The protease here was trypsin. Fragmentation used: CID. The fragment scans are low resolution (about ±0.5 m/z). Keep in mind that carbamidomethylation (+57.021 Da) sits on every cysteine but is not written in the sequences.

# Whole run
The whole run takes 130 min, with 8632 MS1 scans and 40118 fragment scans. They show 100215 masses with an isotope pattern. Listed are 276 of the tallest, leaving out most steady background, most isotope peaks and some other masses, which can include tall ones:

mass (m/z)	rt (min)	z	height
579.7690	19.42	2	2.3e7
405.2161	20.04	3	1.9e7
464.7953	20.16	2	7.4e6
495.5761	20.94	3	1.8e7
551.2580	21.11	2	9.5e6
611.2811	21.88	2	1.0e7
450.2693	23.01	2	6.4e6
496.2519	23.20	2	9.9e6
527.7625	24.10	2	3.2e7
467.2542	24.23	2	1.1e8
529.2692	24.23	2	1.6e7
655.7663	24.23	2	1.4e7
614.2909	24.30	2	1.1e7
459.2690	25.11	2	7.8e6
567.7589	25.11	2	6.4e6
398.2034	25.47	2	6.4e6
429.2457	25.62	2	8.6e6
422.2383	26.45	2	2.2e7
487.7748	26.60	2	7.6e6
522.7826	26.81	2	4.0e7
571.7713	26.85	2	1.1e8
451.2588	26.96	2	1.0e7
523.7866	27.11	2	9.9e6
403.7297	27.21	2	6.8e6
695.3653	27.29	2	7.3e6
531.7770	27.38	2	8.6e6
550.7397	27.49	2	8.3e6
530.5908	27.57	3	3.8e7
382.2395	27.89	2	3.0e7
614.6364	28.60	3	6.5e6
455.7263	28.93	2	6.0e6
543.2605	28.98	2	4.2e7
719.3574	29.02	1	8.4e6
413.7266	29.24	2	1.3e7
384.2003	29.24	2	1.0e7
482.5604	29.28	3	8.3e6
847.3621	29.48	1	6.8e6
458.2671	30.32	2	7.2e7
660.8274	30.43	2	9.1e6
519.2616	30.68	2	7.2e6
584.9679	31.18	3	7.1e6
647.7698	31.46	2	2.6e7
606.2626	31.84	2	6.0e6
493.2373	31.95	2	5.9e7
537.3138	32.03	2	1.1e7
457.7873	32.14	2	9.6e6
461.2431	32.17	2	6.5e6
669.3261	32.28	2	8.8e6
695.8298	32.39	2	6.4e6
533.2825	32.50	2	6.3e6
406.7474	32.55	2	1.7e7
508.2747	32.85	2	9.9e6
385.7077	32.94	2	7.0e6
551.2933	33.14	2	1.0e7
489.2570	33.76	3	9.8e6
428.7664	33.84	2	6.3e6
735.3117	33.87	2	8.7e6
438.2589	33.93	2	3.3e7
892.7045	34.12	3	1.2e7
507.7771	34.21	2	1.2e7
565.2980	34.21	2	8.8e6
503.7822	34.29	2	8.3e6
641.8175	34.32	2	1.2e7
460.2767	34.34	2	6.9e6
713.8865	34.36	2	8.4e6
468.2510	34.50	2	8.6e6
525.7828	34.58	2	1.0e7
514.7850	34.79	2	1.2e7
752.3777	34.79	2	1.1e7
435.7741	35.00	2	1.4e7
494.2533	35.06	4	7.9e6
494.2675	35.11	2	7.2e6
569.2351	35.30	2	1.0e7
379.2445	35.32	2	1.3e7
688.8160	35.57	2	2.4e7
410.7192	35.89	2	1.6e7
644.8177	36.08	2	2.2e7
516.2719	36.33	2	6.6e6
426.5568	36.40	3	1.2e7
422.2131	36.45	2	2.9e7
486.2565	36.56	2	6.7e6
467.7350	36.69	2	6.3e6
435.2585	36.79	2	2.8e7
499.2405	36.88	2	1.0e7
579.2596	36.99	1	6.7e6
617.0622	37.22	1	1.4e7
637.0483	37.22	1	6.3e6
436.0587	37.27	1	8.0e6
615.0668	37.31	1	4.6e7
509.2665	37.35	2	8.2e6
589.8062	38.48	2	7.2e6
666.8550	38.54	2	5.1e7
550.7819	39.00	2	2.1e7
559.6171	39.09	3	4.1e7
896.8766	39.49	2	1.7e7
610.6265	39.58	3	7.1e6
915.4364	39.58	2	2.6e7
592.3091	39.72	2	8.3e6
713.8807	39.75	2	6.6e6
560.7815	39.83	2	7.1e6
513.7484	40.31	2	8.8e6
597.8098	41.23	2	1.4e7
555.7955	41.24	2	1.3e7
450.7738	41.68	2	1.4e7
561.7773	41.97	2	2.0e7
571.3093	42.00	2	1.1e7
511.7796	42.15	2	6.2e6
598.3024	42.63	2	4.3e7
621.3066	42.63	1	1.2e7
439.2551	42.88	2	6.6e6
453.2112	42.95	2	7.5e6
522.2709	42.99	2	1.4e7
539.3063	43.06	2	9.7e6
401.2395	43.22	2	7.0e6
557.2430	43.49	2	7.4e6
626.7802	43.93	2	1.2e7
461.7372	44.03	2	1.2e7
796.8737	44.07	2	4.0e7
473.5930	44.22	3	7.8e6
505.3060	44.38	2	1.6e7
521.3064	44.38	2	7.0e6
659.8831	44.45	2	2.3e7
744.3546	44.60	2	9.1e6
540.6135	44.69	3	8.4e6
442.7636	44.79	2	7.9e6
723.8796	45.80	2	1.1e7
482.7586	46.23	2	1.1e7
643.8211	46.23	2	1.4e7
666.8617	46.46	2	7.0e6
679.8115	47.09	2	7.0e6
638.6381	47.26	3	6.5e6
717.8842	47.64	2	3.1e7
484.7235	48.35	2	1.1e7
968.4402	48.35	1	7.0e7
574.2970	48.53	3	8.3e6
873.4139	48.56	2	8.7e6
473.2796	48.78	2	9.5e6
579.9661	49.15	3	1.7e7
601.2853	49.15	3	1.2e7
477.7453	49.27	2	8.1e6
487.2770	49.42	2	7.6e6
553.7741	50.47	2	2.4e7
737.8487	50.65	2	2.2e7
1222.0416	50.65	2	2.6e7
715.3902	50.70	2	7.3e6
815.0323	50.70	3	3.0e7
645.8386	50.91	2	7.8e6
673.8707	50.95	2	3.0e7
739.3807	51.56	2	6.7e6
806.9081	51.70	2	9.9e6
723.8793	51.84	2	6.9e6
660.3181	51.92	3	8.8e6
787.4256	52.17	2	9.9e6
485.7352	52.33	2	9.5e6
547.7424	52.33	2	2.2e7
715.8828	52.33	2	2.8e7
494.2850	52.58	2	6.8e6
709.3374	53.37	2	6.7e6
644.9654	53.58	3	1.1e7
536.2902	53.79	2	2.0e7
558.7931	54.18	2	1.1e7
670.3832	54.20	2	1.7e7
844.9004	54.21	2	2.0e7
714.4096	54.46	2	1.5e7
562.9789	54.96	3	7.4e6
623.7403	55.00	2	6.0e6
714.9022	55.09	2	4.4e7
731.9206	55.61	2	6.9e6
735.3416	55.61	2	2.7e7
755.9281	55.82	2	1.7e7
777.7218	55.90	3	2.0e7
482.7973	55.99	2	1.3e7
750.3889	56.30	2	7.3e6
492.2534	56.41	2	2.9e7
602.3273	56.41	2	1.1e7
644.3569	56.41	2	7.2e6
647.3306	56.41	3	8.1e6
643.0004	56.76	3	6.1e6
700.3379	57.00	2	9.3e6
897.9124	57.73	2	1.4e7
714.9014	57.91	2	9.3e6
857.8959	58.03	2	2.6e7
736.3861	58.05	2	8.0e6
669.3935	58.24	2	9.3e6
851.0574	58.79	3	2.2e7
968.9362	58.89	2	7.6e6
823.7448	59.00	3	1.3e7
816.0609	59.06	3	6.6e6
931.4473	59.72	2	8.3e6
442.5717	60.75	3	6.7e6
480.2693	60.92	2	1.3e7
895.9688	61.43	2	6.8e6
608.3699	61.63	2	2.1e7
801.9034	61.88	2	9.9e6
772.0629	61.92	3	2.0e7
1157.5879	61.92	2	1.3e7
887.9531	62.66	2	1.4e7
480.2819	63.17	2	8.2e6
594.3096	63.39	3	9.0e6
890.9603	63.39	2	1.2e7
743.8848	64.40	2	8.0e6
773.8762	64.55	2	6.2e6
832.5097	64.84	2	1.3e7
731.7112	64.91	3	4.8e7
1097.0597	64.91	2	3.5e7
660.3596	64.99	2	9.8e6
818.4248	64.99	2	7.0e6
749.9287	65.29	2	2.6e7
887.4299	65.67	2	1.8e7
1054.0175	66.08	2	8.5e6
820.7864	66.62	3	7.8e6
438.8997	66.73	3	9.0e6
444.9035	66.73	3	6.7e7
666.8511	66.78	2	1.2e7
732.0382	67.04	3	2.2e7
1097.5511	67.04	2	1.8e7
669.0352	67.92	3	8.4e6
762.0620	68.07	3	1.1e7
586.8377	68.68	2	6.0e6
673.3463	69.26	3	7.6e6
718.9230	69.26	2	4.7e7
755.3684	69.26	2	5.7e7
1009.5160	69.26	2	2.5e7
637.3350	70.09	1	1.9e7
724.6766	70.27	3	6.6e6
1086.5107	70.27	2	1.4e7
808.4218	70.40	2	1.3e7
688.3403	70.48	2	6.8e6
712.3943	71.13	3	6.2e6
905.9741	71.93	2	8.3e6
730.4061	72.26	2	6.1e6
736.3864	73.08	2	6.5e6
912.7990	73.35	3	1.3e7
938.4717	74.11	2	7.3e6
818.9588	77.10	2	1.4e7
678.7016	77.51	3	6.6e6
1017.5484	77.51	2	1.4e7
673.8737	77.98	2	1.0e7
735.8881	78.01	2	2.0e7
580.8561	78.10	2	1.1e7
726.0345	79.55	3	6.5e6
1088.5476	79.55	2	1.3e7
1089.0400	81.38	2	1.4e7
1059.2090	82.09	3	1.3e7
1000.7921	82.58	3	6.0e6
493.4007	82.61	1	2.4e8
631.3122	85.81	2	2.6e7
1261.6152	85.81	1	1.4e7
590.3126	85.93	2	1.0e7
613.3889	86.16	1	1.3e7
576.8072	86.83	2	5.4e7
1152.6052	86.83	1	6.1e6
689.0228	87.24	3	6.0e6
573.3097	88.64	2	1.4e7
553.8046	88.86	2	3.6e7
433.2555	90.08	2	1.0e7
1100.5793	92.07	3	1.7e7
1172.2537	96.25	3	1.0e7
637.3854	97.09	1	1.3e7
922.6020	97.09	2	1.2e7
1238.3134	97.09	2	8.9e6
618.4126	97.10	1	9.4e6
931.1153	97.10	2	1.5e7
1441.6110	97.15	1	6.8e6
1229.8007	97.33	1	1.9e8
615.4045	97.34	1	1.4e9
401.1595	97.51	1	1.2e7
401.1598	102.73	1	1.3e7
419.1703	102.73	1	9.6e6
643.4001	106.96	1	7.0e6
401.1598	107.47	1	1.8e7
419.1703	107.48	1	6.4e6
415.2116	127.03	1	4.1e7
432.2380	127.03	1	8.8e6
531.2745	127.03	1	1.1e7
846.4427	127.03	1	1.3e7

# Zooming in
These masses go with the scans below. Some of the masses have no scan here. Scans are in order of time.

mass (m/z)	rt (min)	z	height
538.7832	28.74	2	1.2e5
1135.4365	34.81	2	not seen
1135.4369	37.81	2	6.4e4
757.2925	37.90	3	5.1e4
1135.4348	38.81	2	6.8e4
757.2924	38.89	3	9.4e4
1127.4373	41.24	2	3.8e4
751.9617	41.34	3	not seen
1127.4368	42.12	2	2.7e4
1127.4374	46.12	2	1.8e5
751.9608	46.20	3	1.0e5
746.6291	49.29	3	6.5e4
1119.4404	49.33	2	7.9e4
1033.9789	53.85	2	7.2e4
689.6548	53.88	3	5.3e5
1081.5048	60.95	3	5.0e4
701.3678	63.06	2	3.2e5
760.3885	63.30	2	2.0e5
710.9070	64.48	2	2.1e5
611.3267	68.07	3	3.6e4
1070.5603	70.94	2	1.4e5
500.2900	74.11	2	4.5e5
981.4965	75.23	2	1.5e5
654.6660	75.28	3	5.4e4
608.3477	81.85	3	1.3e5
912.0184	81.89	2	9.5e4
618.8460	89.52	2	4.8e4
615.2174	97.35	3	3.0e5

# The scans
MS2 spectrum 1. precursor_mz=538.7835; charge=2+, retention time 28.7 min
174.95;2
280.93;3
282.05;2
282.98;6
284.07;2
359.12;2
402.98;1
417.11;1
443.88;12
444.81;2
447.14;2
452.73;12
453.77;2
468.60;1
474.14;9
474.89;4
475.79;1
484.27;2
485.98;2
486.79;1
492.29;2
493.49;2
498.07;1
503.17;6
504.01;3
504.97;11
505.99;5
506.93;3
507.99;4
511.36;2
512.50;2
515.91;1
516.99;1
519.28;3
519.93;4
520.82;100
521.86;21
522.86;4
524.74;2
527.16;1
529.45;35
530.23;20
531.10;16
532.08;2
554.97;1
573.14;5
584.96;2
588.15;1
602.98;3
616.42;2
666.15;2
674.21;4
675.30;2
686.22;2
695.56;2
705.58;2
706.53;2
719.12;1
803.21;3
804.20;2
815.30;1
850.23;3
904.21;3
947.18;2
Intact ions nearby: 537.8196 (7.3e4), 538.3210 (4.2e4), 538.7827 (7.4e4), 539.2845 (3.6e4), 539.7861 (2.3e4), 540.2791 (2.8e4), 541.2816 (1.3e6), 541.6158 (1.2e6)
Candidate: ATTETVDALR
How sure: 0.95
Interpreted peaks: 174.95: y1+ | 452.73: y8++ | 474.14: y4+ | 485.98: b5-H2O+ | 503.17: y9++ | 504.01: b5+ | 529.45: p-H2O++ | 573.14: y5+ | 602.98: b6+ | 674.21: y6+ | 803.21: y7+ | 804.20: y7+ isotope | 904.21: y8+

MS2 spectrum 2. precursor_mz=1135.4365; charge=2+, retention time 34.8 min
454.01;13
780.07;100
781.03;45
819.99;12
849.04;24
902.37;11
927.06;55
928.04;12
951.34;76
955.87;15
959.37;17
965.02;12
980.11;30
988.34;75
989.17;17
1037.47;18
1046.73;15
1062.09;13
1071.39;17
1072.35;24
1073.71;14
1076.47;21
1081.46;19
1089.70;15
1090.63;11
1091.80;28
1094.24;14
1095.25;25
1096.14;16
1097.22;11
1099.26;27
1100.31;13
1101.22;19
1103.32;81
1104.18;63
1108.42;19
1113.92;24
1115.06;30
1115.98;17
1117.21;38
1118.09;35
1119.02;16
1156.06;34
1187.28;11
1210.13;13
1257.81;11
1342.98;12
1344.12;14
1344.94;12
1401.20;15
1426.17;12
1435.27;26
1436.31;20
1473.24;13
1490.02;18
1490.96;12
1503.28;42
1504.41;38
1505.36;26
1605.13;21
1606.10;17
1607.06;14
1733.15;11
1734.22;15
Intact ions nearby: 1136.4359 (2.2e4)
Candidate: MYGGGAGAGM[Oxidation]NMGGDM[Oxidation]PGGDYSGK
How sure: 0.80
Alternative assignments: MYGGGAGAGMNM[Oxidation]GGDM[Oxidation]PGGDYSGK (prob. 0.05); another sequence or form (prob. 0.15)
The doubt is over which residue is modified.
Interpreted peaks (best match): 454.01: y4+ | 780.07: y8+ | 781.03: y8+ isotope | 927.06: y9+ | 928.04: y9+ isotope | 965.02: b11-H2O+ | 988.34: y22++ | 1099.26: y11+ | 1100.31: y11+ isotope | 1113.92: b12+ | 1156.06: y12+ | 1210.13: b14-H2O+ | 1342.98: b15+ | 1401.20: y14+ | 1473.24: b16-NH3+ | 1490.02: b16+ | 1490.96: b16+ isotope | 1605.13: y16+ | 1606.10: y16+ isotope

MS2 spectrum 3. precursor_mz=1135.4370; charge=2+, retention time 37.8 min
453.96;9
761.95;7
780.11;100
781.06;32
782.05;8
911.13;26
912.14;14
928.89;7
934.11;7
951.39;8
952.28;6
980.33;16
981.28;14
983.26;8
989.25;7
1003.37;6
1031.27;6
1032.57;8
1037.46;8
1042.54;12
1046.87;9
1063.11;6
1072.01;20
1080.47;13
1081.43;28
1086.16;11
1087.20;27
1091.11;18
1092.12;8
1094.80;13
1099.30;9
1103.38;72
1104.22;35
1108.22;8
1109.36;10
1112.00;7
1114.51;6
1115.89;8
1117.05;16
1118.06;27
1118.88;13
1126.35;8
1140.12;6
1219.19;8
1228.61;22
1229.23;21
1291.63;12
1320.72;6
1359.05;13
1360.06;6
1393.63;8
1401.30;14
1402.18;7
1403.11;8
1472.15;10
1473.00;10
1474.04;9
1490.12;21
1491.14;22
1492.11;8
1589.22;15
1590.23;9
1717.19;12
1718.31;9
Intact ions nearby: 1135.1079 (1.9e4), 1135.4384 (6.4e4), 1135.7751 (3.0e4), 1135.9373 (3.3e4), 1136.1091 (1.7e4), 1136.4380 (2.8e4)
Candidate: M[Oxidation]YGGGAGAGMNM[Oxidation]GGDMPGGDYSGK
How sure: 0.45
Alternative assignments: M[Oxidation]YGGGAGAGMNMGGDM[Oxidation]PGGDYSGK (prob. 0.40); another sequence or form (prob. 0.15)
The doubt is over which residue is modified.
Interpreted peaks (best match): 453.96: y4+ | 761.95: y8-H2O+ | 780.11: y8+ | 781.06: y8+ isotope | 911.13: y9+ | 912.14: y9+ isotope | 980.33: y22++ | 983.26: b11+ | 1112.00: b12-H2O+ | 1140.12: y12+ | 1359.05: b15+ | 1360.06: b15+ isotope | 1401.30: y14+ | 1402.18: y14+ isotope | 1472.15: b16-H2O+ | 1490.12: b16+ | 1491.14: b16+ isotope | 1589.22: y16+ | 1590.23: y16+ isotope | 1717.19: y18+ | 1718.31: y18+ isotope

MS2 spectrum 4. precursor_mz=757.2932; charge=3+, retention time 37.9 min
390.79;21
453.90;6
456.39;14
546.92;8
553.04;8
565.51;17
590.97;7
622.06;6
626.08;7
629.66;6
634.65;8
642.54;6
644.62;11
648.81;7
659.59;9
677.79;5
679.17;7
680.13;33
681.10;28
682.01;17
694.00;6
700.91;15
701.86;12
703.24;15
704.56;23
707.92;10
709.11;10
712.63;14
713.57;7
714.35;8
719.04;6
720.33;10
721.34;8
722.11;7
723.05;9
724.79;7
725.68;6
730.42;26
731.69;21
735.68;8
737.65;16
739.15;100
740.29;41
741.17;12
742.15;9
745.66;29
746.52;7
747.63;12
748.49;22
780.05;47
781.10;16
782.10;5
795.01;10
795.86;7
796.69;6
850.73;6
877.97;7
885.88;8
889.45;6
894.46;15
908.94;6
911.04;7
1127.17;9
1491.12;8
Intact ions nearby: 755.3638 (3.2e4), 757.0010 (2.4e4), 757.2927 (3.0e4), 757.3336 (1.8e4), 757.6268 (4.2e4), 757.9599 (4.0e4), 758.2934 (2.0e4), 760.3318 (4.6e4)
Candidate: M[Oxidation]YGGGAGAGMNM[Oxidation]GGDMPGGDYSGK
How sure: 0.70
Alternative assignments: M[Oxidation]YGGGAGAGM[Oxidation]NMGGDMPGGDYSGK (prob. 0.15); another sequence or form (prob. 0.15)
The doubt is over which residue is modified.
Interpreted peaks (best match): 390.79: y8++ | 456.39: y9++ | 553.04: b6+ | 565.51: b12++ | 626.08: y6+ | 644.62: y13++ | 680.13: b15++ | 720.33: b9-H2O+ | 745.66: b16++ | 780.05: y8+ | 781.10: y8+ isotope | 885.88: y19-H2O++ | 908.94: b20++

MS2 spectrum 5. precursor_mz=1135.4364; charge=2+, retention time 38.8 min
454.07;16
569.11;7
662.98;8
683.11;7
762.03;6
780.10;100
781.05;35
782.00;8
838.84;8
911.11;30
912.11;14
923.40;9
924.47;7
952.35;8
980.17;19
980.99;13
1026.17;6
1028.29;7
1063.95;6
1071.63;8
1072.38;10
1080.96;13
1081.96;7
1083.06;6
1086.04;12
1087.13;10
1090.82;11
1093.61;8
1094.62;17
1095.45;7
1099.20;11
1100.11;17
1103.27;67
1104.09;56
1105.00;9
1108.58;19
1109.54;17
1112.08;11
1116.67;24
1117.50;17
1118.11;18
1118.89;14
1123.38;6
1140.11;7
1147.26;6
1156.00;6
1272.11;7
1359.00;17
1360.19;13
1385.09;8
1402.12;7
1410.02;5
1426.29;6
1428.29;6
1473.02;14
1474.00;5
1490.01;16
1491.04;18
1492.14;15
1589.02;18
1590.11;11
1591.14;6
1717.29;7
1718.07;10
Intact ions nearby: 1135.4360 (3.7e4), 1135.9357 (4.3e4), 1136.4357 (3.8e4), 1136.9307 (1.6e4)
Candidate: M[Oxidation]YGGGAGAGM[Oxidation]NMGGDMPGGDYSGK
How sure: 0.70
Alternative assignments: M[Oxidation]YGGGAGAGMNM[Oxidation]GGDMPGGDYSGK (prob. 0.25)
The doubt is over which residue is modified.
Interpreted peaks (best match): 454.07: y4+ | 569.11: y5+ | 662.98: b8-H2O+ | 683.11: y7+ | 762.03: y8-H2O+ | 780.10: y8+ | 781.05: y8+ isotope | 911.11: y9+ | 912.11: y9+ isotope | 923.40: y20++ | 980.17: y22++ | 1026.17: y10+ | 1112.08: b12-H2O+ | 1123.38: y12-NH3+ | 1140.11: y12+ | 1717.29: y18+

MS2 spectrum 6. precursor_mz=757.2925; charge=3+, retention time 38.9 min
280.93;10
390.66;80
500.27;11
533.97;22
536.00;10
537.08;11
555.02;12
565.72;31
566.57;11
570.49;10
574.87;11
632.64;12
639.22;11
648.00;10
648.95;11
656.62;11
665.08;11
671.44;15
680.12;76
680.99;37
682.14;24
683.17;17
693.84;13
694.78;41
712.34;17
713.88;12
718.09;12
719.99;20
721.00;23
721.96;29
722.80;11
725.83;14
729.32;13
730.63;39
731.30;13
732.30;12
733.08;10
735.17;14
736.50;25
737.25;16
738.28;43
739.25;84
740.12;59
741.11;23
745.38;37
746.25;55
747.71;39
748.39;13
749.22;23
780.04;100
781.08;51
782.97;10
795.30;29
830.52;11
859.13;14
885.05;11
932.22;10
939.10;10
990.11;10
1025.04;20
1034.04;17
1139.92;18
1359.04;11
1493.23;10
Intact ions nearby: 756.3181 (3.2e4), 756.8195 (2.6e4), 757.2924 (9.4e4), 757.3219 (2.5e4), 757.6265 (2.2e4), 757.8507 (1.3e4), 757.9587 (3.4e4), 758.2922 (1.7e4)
Candidate: M[Oxidation]YGGGAGAGM[Oxidation]NMGGDMPGGDYSGK
How sure: 0.45
Alternative assignments: M[Oxidation]YGGGAGAGMNM[Oxidation]GGDMPGGDYSGK (prob. 0.40); another sequence or form (prob. 0.15)
The doubt is over which residue is modified.
Interpreted peaks (best match): 390.66: y8++ | 565.72: b12++ | 570.49: y12++ | 665.08: y7-H2O+ | 680.12: b15++ | 719.99: b9-H2O+ | 736.50: b16-H2O++ | 738.28: b9+ | 746.25: b16++ | 780.04: y8+ | 781.08: y8+ isotope | 795.30: y16++ | 830.52: y17++ | 859.13: y18++ | 885.05: b10+ | 990.11: b21++ | 1034.04: b22++

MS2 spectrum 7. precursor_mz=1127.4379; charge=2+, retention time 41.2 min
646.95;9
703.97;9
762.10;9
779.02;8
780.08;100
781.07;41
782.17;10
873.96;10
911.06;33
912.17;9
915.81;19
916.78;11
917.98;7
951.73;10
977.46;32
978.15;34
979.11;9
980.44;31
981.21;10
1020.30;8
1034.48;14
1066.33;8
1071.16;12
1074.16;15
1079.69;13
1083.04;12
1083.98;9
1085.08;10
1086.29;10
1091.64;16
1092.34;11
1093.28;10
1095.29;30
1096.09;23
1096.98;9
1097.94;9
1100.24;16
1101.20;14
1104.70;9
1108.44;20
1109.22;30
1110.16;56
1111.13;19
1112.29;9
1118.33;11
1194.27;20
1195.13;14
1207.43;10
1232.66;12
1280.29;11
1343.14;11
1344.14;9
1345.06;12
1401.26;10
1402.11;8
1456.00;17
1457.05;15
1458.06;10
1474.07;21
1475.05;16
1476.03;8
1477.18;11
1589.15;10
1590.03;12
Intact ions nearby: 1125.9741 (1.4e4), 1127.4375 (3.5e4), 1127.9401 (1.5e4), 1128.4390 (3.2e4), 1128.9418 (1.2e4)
Candidate: MYGGGAGAGMNM[Oxidation]GGDMPGGDYSGK
How sure: 0.70
Alternative assignments: MYGGGAGAGM[Oxidation]NMGGDMPGGDYSGK (prob. 0.15)
The doubt is over which residue is modified.
Interpreted peaks (best match): 646.95: b8-H2O+ | 703.97: b9-H2O+ | 762.10: y8-H2O+ | 780.08: y8+ | 781.07: y8+ isotope | 911.06: y9+ | 912.17: y9+ isotope | 951.73: y21++ | 980.44: y22++ | 1083.04: y11+ | 1083.98: y11+ isotope | 1118.33: p-H2O++ | 1343.14: b15+ | 1344.14: b15+ isotope | 1401.26: y14+ | 1402.11: y14+ isotope | 1474.07: b16+ | 1475.05: b16+ isotope | 1589.15: y16+ | 1590.03: y16+ isotope

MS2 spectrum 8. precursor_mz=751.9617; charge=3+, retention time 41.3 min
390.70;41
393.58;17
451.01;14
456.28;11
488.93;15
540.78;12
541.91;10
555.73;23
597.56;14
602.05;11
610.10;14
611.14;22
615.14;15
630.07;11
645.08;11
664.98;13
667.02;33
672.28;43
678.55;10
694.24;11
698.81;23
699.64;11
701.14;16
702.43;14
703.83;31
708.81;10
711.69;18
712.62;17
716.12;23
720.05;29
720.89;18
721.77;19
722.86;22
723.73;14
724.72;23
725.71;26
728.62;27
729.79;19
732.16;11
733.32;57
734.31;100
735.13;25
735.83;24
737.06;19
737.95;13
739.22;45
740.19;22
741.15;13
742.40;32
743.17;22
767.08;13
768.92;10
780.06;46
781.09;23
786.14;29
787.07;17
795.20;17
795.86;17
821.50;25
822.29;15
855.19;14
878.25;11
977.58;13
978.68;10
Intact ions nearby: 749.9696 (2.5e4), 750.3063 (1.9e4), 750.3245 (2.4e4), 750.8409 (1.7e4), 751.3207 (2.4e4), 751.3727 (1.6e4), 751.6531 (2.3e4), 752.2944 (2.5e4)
Candidate: MYGGGAGAGMNM[Oxidation]GGDMPGGDYSGK
How sure: 0.55
Alternative assignments: MYGGGAGAGM[Oxidation]NMGGDMPGGDYSGK (prob. 0.30); another sequence or form (prob. 0.15)
The doubt is over which residue is modified.
Interpreted peaks (best match): 390.70: y8++ | 672.28: b15++ | 767.08: y15++ | 780.06: y8+ | 781.09: y8+ isotope

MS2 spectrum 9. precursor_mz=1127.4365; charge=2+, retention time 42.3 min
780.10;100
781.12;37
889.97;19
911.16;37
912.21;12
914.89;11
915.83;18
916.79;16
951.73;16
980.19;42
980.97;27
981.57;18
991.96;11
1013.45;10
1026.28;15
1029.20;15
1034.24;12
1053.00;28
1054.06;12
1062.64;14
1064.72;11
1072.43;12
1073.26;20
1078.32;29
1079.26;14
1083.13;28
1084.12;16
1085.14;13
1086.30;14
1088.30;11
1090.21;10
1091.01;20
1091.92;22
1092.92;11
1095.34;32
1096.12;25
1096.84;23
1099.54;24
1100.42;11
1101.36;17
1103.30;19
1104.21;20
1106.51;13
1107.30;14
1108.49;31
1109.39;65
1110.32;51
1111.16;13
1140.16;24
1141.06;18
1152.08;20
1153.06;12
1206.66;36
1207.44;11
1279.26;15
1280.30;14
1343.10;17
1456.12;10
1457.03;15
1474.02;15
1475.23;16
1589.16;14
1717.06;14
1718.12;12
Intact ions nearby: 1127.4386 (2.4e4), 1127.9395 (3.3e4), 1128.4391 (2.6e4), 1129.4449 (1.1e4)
Candidate: MYGGGAGAGMNM[Oxidation]GGDMPGGDYSGK
How sure: 0.50
Alternative assignments: MYGGGAGAGM[Oxidation]NMGGDMPGGDYSGK (prob. 0.40)
The doubt is over which residue is modified.
Interpreted peaks (best match): 780.10: y8+ | 781.12: y8+ isotope | 911.16: y9+ | 912.21: y9+ isotope | 951.73: y21++ | 980.19: y22++ | 1026.28: y10+ | 1083.13: y11+ | 1084.12: y11+ isotope | 1140.16: y12+ | 1141.06: y12+ isotope | 1343.10: b15+

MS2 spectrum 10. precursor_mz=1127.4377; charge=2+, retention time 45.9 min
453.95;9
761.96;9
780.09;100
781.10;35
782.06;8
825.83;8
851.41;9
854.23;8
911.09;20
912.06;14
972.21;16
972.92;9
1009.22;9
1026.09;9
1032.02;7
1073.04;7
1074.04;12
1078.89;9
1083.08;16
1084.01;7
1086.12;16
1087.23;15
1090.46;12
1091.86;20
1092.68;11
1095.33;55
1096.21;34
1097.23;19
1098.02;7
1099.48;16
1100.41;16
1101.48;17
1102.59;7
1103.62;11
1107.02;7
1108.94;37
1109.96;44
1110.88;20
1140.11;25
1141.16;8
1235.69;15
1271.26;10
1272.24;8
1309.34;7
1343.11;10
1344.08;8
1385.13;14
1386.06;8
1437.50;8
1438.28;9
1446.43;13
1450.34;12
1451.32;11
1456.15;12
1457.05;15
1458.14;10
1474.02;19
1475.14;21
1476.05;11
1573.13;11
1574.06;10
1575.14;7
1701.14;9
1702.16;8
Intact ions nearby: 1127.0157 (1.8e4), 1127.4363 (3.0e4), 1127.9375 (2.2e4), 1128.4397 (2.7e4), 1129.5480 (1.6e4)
Candidate: M[Oxidation]YGGGAGAGMNMGGDMPGGDYSGK
How sure: 0.85
Alternative assignments: another sequence or form (prob. 0.15)
Interpreted peaks: 453.95: y4+ | 761.96: y8-H2O+ | 780.09: y8+ | 781.10: y8+ isotope | 911.09: y9+ | 912.06: y9+ isotope | 972.21: y22++ | 1026.09: y10+ | 1083.08: y11+ | 1084.01: y11+ isotope | 1086.12: a12+ | 1140.11: y12+ | 1141.16: y12+ isotope | 1271.26: y13+ | 1272.24: y13+ isotope | 1343.11: b15+ | 1344.08: b15+ isotope | 1385.13: y14+ | 1386.06: y14+ isotope | 1456.15: b16-H2O+ | 1457.05: b16-NH3+ | 1458.14: b16-NH3+ isotope | 1474.02: b16+ | 1475.14: b16+ isotope | 1573.13: y16+ | 1574.06: y16+ isotope

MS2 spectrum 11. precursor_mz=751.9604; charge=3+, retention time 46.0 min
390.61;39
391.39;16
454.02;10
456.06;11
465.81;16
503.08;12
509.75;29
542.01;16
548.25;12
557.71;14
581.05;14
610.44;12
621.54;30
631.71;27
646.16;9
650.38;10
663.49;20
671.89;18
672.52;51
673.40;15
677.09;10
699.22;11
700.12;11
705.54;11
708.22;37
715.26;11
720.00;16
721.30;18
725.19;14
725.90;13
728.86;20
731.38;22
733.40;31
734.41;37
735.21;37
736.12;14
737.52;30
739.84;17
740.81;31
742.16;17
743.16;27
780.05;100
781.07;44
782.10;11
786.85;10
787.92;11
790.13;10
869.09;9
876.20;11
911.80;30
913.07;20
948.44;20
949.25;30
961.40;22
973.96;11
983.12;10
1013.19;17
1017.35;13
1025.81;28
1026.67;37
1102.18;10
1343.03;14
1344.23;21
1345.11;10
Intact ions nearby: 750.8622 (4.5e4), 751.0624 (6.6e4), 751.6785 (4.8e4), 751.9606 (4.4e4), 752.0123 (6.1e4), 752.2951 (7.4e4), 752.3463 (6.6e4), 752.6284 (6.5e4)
Candidate: M[Oxidation]YGGGAGAGMNMGGDMPGGDYSGK
How sure: 0.80
Alternative assignments: another sequence or form (prob. 0.20)
Interpreted peaks: 610.44: b7+ | 663.49: b8-H2O+ or b15-H2O++ | 672.52: b15++ | 1026.67: y10+

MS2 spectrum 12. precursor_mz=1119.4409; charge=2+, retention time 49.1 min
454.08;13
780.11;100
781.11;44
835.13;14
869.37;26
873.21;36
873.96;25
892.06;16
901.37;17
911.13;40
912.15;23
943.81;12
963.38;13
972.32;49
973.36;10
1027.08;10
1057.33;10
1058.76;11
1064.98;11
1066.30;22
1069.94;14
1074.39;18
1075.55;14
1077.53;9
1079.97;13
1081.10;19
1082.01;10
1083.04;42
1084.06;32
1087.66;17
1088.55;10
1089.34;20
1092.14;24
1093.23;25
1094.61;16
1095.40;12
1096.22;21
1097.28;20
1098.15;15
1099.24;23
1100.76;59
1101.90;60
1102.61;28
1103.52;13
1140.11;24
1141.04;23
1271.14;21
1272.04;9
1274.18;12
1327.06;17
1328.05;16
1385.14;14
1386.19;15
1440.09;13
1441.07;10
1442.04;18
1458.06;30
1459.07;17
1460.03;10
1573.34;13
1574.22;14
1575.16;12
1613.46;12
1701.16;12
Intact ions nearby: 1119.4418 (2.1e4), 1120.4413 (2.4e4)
Relative to scan 10, the neutral mass is about 15.99 Da lighter. Recurring here: that scan's y8+, y9+, y11+, y12+, y13+, y14+, y16+ and y22++. Shifted by that mass: that scan's b15+ to 1327.06, b16+ to 1458.06.
Candidate: MYGGGAGAGMNMGGDMPGGDYSGK
How sure: 0.90
Interpreted peaks: 454.08: y4+ | 780.11: y8+ | 781.11: y8+ isotope | 835.13: b10-H2O+ | 911.13: y9+ | 912.15: y9+ isotope | 943.81: y21++ | 972.32: y22++ | 1079.97: b12-H2O+ | 1081.10: b12-NH3+ | 1082.01: b12-NH3+ isotope | 1083.04: y11+ | 1084.06: y11+ isotope | 1140.11: y12+ | 1271.14: y13+ | 1272.04: y13+ isotope | 1327.06: b15+ | 1328.05: b15+ isotope | 1385.14: y14+ | 1440.09: b16-H2O+ | 1441.07: b16-H2O+ isotope | 1458.06: b16+ | 1459.07: b16+ isotope | 1573.34: y16+ | 1574.22: y16+ isotope

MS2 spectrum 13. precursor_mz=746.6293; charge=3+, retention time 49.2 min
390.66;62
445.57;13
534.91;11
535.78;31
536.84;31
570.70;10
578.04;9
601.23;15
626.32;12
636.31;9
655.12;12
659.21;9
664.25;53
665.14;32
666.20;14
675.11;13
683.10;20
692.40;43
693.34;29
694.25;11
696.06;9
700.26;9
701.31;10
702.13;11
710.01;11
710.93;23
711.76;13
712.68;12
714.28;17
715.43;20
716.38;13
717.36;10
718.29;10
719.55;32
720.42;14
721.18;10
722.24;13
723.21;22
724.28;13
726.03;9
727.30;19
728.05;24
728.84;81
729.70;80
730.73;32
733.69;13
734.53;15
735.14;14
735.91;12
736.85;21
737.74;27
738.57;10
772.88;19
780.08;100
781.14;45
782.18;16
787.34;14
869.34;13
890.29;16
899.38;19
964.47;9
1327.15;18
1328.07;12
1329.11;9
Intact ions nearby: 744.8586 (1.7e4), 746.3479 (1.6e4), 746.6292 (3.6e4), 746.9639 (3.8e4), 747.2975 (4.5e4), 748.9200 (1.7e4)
Candidate: MYGGGAGAGMNMGGDMPGGDYSGK
How sure: 0.90
Interpreted peaks: 390.66: y8++ | 570.70: y12++ | 578.04: b13++ | 636.31: y13++ | 664.25: b15++ | 683.10: y7+ | 722.24: b9+ | 780.08: y8+ | 781.14: y8+ isotope | 787.34: y16++ | 1327.15: b15+ | 1328.07: b15+ isotope

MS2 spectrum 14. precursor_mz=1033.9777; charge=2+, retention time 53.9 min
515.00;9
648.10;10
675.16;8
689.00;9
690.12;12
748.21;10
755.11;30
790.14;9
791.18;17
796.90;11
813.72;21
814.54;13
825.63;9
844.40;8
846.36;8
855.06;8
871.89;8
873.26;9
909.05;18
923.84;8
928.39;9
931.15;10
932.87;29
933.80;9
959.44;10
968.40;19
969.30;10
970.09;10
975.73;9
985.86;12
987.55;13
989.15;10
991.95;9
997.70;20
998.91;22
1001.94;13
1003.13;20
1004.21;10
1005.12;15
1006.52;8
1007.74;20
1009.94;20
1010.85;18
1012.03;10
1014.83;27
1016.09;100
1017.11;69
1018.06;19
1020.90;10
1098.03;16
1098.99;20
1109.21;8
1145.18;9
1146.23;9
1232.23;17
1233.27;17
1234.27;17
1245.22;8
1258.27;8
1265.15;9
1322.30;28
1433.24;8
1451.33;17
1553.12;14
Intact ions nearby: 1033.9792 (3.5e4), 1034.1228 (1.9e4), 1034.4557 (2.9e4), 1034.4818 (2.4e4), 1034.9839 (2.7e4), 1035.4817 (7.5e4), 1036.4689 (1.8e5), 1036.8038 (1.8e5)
Candidate: SDGVEFTVSEGHFCPALSK
How sure: 0.99
Interpreted peaks: 515.00: y5+ | 675.16: y6+ | 790.14: y14++ | 855.06: y15++ | 932.87: y17++ | 959.44: y8+ | 1016.09: y9+ | 1017.11: y9+ isotope | 1145.18: y10+ | 1232.23: y11+ | 1233.27: y11+ isotope | 1245.22: b12+

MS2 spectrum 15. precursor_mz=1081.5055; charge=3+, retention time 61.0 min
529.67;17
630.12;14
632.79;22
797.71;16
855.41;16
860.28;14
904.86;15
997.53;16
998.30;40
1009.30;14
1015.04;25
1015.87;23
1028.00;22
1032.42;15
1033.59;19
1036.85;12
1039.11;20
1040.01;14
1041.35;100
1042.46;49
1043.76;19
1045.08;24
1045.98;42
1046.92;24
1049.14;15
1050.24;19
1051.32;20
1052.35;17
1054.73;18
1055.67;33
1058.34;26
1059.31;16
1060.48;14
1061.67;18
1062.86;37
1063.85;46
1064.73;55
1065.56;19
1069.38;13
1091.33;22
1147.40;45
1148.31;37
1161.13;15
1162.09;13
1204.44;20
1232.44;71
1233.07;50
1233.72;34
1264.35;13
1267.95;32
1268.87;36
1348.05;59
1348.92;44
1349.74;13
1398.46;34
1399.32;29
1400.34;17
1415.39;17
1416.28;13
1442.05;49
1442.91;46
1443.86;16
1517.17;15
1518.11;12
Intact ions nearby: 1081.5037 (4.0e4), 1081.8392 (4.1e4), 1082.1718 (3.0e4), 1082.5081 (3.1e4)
Candidate: AGACSTCAGLLVSGEVDQSDGSFLDDNQIKK
How sure: 0.99
Interpreted peaks: 632.79: y11++ | 855.41: y15++ | 860.28: y7+ | 904.86: y16++ | 998.30: y18++ | 1039.11: y29+++ | 1041.35: y19++ | 1091.33: y20++ | 1147.40: y21++ | 1204.44: y22++ | 1232.44: y23++ | 1267.95: y24++ | 1348.05: y25++ | 1398.46: y26++ | 1442.05: y27++

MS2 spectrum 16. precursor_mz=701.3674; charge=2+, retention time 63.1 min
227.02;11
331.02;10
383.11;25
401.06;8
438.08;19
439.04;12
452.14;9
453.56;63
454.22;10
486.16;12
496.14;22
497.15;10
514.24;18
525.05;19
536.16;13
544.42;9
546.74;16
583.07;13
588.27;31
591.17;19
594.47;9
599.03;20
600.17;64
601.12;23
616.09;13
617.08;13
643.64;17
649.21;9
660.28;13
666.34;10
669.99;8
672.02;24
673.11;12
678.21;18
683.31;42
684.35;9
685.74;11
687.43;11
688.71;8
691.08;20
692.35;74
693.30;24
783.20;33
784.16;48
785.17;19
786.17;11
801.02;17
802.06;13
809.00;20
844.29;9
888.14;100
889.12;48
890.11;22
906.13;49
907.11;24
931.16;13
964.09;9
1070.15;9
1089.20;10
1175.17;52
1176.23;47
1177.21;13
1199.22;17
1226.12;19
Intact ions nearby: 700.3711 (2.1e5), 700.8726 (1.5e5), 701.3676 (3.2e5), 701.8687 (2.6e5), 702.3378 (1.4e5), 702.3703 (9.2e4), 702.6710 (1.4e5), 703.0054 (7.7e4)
Candidate: LLSSISEFSSFGK
How sure: 0.99
Interpreted peaks: 227.02: b2+ | 383.11: b4-H2O+ | 401.06: b4+ | 438.08: y4+ | 486.16: a5+ | 496.14: b5-H2O+ | 514.24: b5+ | 525.05: y5+ | 583.07: b6-H2O+ | 588.27: y11++ | 672.02: y6+ | 673.11: y6+ isotope | 692.35: p-H2O++ | 801.02: y7+ | 888.14: y8+ | 889.12: y8+ isotope | 964.09: b9+ | 1175.17: y11+ | 1176.23: y11+ isotope

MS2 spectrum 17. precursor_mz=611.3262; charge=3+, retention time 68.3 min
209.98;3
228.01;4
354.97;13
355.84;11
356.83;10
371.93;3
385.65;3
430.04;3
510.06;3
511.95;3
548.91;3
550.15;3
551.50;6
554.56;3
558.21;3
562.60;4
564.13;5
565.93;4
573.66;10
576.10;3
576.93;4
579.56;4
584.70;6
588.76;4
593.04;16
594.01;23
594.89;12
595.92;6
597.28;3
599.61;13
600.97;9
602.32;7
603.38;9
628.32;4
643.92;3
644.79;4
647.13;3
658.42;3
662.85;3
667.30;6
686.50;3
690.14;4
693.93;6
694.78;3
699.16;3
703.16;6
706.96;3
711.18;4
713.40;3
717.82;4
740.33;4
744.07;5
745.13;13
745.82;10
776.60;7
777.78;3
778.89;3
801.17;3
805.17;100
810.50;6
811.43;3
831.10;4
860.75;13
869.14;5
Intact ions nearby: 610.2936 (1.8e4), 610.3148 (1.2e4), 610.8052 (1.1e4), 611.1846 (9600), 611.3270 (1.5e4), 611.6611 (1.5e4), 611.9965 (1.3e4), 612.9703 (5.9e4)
Candidate: no peptide assigned

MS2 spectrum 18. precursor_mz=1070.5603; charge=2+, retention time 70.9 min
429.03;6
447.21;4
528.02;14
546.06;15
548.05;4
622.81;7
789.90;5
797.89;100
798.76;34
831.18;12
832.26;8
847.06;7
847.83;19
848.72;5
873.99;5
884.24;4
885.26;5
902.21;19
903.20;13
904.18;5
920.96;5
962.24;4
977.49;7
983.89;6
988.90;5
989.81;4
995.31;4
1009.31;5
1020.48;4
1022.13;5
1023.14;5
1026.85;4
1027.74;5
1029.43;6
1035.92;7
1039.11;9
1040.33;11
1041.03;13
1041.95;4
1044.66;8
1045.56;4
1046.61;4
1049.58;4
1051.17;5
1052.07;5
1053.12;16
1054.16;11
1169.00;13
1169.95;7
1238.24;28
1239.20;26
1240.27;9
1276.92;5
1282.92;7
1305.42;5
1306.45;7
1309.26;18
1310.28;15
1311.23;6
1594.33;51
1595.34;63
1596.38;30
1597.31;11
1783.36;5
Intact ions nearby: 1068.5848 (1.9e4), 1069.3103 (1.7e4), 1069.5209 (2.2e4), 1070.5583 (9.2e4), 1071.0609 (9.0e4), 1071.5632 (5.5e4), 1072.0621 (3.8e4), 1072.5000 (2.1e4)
Candidate: SVLFVPGMAPLNNEDVVNPK
How sure: 0.90
Interpreted peaks: 429.03: b4-H2O+ | 447.21: b4+ | 528.02: b5-H2O+ | 546.06: b5+ | 797.89: y15++ | 831.18: b8+ | 832.26: b8+ isotope | 847.83: y16++ | 884.24: b9-H2O+ | 902.21: b9+ | 903.20: b9+ isotope | 920.96: y17++ | 977.49: y18++ | 1026.85: y19++ | 1238.24: y11+ | 1239.20: y11+ isotope | 1309.26: y12+ | 1310.28: y12+ isotope | 1594.33: y15+

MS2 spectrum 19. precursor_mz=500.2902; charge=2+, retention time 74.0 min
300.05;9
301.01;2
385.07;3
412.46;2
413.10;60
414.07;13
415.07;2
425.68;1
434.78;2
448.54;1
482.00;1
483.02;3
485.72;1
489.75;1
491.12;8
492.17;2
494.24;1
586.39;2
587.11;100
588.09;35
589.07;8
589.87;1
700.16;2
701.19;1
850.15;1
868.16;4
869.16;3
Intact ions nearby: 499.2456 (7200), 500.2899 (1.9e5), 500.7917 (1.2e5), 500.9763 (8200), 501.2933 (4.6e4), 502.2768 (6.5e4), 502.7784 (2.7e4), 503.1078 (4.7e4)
Candidate: DALIPTGTVI
How sure: 0.30
Alternative assignments: DALIPSGTII (prob. 0.30); another sequence or form (prob. 0.40)
The evidence is split between these peptides.
Interpreted peaks (best match): 300.05: b3+ | 385.07: a4+ | 413.10: b4+ | 414.07: b4+ isotope | 491.12: p-H2O++ | 587.11: y6+ | 588.09: y6+ isotope | 700.16: y7+ | 868.16: b9+

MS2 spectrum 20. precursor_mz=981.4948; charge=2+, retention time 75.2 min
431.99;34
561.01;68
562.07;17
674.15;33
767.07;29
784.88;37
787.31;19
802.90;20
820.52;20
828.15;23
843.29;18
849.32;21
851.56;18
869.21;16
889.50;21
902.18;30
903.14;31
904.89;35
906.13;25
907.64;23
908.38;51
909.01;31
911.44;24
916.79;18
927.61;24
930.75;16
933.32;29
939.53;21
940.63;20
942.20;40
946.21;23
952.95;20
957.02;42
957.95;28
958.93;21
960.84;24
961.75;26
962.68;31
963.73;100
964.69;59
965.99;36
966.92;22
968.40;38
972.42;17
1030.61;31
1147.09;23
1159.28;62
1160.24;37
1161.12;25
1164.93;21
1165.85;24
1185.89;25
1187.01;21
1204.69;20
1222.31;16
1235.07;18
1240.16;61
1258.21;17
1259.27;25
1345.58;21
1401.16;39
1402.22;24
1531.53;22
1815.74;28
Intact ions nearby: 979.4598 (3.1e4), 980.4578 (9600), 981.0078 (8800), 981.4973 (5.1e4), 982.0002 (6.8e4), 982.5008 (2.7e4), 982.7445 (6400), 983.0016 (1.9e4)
Candidate: AAQASTSSVEENLLEWVK
How sure: 0.99
Interpreted peaks: 431.99: y3+ | 561.01: y4+ | 562.07: y4+ isotope | 674.15: y5+ | 787.31: y6+ | 972.42: p-H2O++ | 1030.61: y8+ | 1159.28: y9+ | 1160.24: y9+ isotope | 1258.21: y10+ | 1345.58: y11+ | 1815.74: b17+

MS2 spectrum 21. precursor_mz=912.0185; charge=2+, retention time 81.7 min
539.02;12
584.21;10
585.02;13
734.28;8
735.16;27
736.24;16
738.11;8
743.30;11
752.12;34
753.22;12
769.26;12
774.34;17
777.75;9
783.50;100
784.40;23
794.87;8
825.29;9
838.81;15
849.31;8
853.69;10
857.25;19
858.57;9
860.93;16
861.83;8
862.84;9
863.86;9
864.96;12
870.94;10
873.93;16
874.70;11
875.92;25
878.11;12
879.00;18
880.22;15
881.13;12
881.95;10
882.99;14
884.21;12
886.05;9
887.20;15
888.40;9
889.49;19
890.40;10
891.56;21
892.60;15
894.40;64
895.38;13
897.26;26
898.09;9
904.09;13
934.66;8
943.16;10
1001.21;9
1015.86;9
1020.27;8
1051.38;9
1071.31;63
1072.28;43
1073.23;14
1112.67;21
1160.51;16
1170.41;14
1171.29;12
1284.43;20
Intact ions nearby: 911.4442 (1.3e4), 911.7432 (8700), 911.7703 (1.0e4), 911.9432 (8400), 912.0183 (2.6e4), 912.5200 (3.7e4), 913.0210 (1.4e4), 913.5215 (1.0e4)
Candidate: AGEPLANVGATVQLLIEK
How sure: 0.90
Interpreted peaks: 539.02: b6+ | 735.16: b8-NH3+ | 736.24: b8-NH3+ isotope | 743.30: y6+ | 752.12: b8+ | 753.22: b8+ isotope | 783.50: y15++ | 825.29: y7-NH3+ | 943.16: y8+ | 1071.31: y10+ | 1072.28: y10+ isotope | 1170.41: y11+ | 1171.29: y11+ isotope | 1284.43: y12+

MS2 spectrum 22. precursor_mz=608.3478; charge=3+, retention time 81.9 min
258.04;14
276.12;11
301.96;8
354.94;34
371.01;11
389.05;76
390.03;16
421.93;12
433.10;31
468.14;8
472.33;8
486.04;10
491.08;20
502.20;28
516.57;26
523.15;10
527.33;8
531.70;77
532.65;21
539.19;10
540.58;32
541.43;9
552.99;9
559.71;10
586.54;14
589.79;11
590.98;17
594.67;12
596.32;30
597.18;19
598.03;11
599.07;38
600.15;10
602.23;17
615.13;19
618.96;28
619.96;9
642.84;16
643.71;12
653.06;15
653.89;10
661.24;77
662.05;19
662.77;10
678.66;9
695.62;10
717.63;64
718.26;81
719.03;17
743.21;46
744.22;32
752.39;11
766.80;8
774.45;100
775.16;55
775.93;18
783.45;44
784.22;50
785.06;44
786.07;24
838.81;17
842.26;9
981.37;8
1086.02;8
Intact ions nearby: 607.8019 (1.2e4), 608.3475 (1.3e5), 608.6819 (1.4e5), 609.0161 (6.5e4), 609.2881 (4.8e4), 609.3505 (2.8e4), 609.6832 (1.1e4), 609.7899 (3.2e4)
Same neutral mass as scan 21, in a different charge state and at about the same time. Recurring here: scan 21's b6+, b8+, y6+ and y15++.
Candidate: AGEPLANVGATVQLLIEK
How sure: 0.99
Interpreted peaks: 258.04: b3+ or y2-H2O+ | 276.12: y2+ | 354.94: b4+ | 371.01: y3-H2O+ | 389.05: y3+ | 390.03: y3+ isotope | 468.14: b5+ | 472.33: y8++ | 491.08: b11++ | 502.20: y4+ | 531.70: b12-H2O++ | 539.19: b6+ | 540.58: b12++ | 602.23: p-H2O+++ | 615.13: y5+ | 642.84: y12++ | 653.06: b7+ | 661.24: b14++ | 678.66: y13++ | 718.26: b15++ | 743.21: y6+ | 752.39: b8+ | 774.45: b16++ | 783.45: y15++ | 838.81: b17++ or y16-H2O++ | 842.26: y7+ | 981.37: b11+

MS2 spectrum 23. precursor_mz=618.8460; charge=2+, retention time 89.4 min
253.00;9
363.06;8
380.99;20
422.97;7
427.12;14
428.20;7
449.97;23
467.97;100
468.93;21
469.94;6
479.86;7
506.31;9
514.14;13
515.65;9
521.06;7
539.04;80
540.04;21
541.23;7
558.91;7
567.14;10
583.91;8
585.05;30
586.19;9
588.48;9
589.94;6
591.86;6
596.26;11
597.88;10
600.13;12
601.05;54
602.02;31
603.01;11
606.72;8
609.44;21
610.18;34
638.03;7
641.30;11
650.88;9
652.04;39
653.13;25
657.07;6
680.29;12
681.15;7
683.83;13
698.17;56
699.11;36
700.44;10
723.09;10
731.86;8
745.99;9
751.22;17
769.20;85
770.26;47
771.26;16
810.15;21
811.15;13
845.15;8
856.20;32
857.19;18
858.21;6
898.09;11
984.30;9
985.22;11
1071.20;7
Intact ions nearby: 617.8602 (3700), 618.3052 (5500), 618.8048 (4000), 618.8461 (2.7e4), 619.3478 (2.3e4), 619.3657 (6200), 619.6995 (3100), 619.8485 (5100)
Candidate: LSLLSALASQSF
How sure: 0.99
Interpreted peaks: 253.00: y2+ | 363.06: y3-H2O+ | 380.99: y3+ | 427.12: b4+ | 449.97: y4-H2O+ | 467.97: y4+ | 468.93: y4+ isotope | 514.14: b5+ | 521.06: y5-H2O+ | 539.04: y5+ | 540.04: y5+ isotope | 567.14: b6-H2O+ | 585.05: b6+ | 586.19: b6+ isotope | 652.04: y6+ | 680.29: b7-H2O+ | 681.15: b7-H2O+ isotope | 698.17: b7+ | 723.09: y7+ | 751.22: b8-H2O+ | 769.20: b8+ | 770.26: b8+ isotope | 810.15: y8+ | 811.15: y8+ isotope | 856.20: b9+ | 857.19: b9+ isotope | 984.30: b10+

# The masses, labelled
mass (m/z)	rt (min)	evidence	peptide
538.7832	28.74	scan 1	ATTETVDALR
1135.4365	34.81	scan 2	MYGGGAGAGM[Oxidation]NMGGDM[Oxidation]PGGDYSGK (site uncertain)
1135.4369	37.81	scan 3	M[Oxidation]YGGGAGAGMNM[Oxidation]GGDMPGGDYSGK (site uncertain)
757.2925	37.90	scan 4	M[Oxidation]YGGGAGAGMNM[Oxidation]GGDMPGGDYSGK (site uncertain)
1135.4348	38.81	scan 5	M[Oxidation]YGGGAGAGM[Oxidation]NMGGDMPGGDYSGK (site uncertain)
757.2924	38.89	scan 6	M[Oxidation]YGGGAGAGM[Oxidation]NMGGDMPGGDYSGK (site uncertain)
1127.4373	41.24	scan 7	MYGGGAGAGMNM[Oxidation]GGDMPGGDYSGK (site uncertain)
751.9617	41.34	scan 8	MYGGGAGAGMNM[Oxidation]GGDMPGGDYSGK (site uncertain)
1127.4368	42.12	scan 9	MYGGGAGAGMNM[Oxidation]GGDMPGGDYSGK (site uncertain)
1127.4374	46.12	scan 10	M[Oxidation]YGGGAGAGMNMGGDMPGGDYSGK
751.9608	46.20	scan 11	M[Oxidation]YGGGAGAGMNMGGDMPGGDYSGK (uncertain)
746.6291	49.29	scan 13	MYGGGAGAGMNMGGDMPGGDYSGK
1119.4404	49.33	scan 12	MYGGGAGAGMNMGGDMPGGDYSGK
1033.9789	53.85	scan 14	SDGVEFTVSEGHFCPALSK
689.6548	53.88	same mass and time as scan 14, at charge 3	SDGVEFTVSEGHFCPALSK
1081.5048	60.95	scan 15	AGACSTCAGLLVSGEVDQSDGSFLDDNQIKK
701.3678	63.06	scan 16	LLSSISEFSSFGK
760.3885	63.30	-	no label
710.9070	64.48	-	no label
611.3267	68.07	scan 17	no label
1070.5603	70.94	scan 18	SVLFVPGMAPLNNEDVVNPK
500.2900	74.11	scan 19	DALIPTGTVI (only a guess)
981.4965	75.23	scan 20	AAQASTSSVEENLLEWVK
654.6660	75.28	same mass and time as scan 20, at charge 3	AAQASTSSVEENLLEWVK
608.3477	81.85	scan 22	AGEPLANVGATVQLLIEK
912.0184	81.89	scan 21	AGEPLANVGATVQLLIEK
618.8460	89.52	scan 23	LSLLSALASQSF
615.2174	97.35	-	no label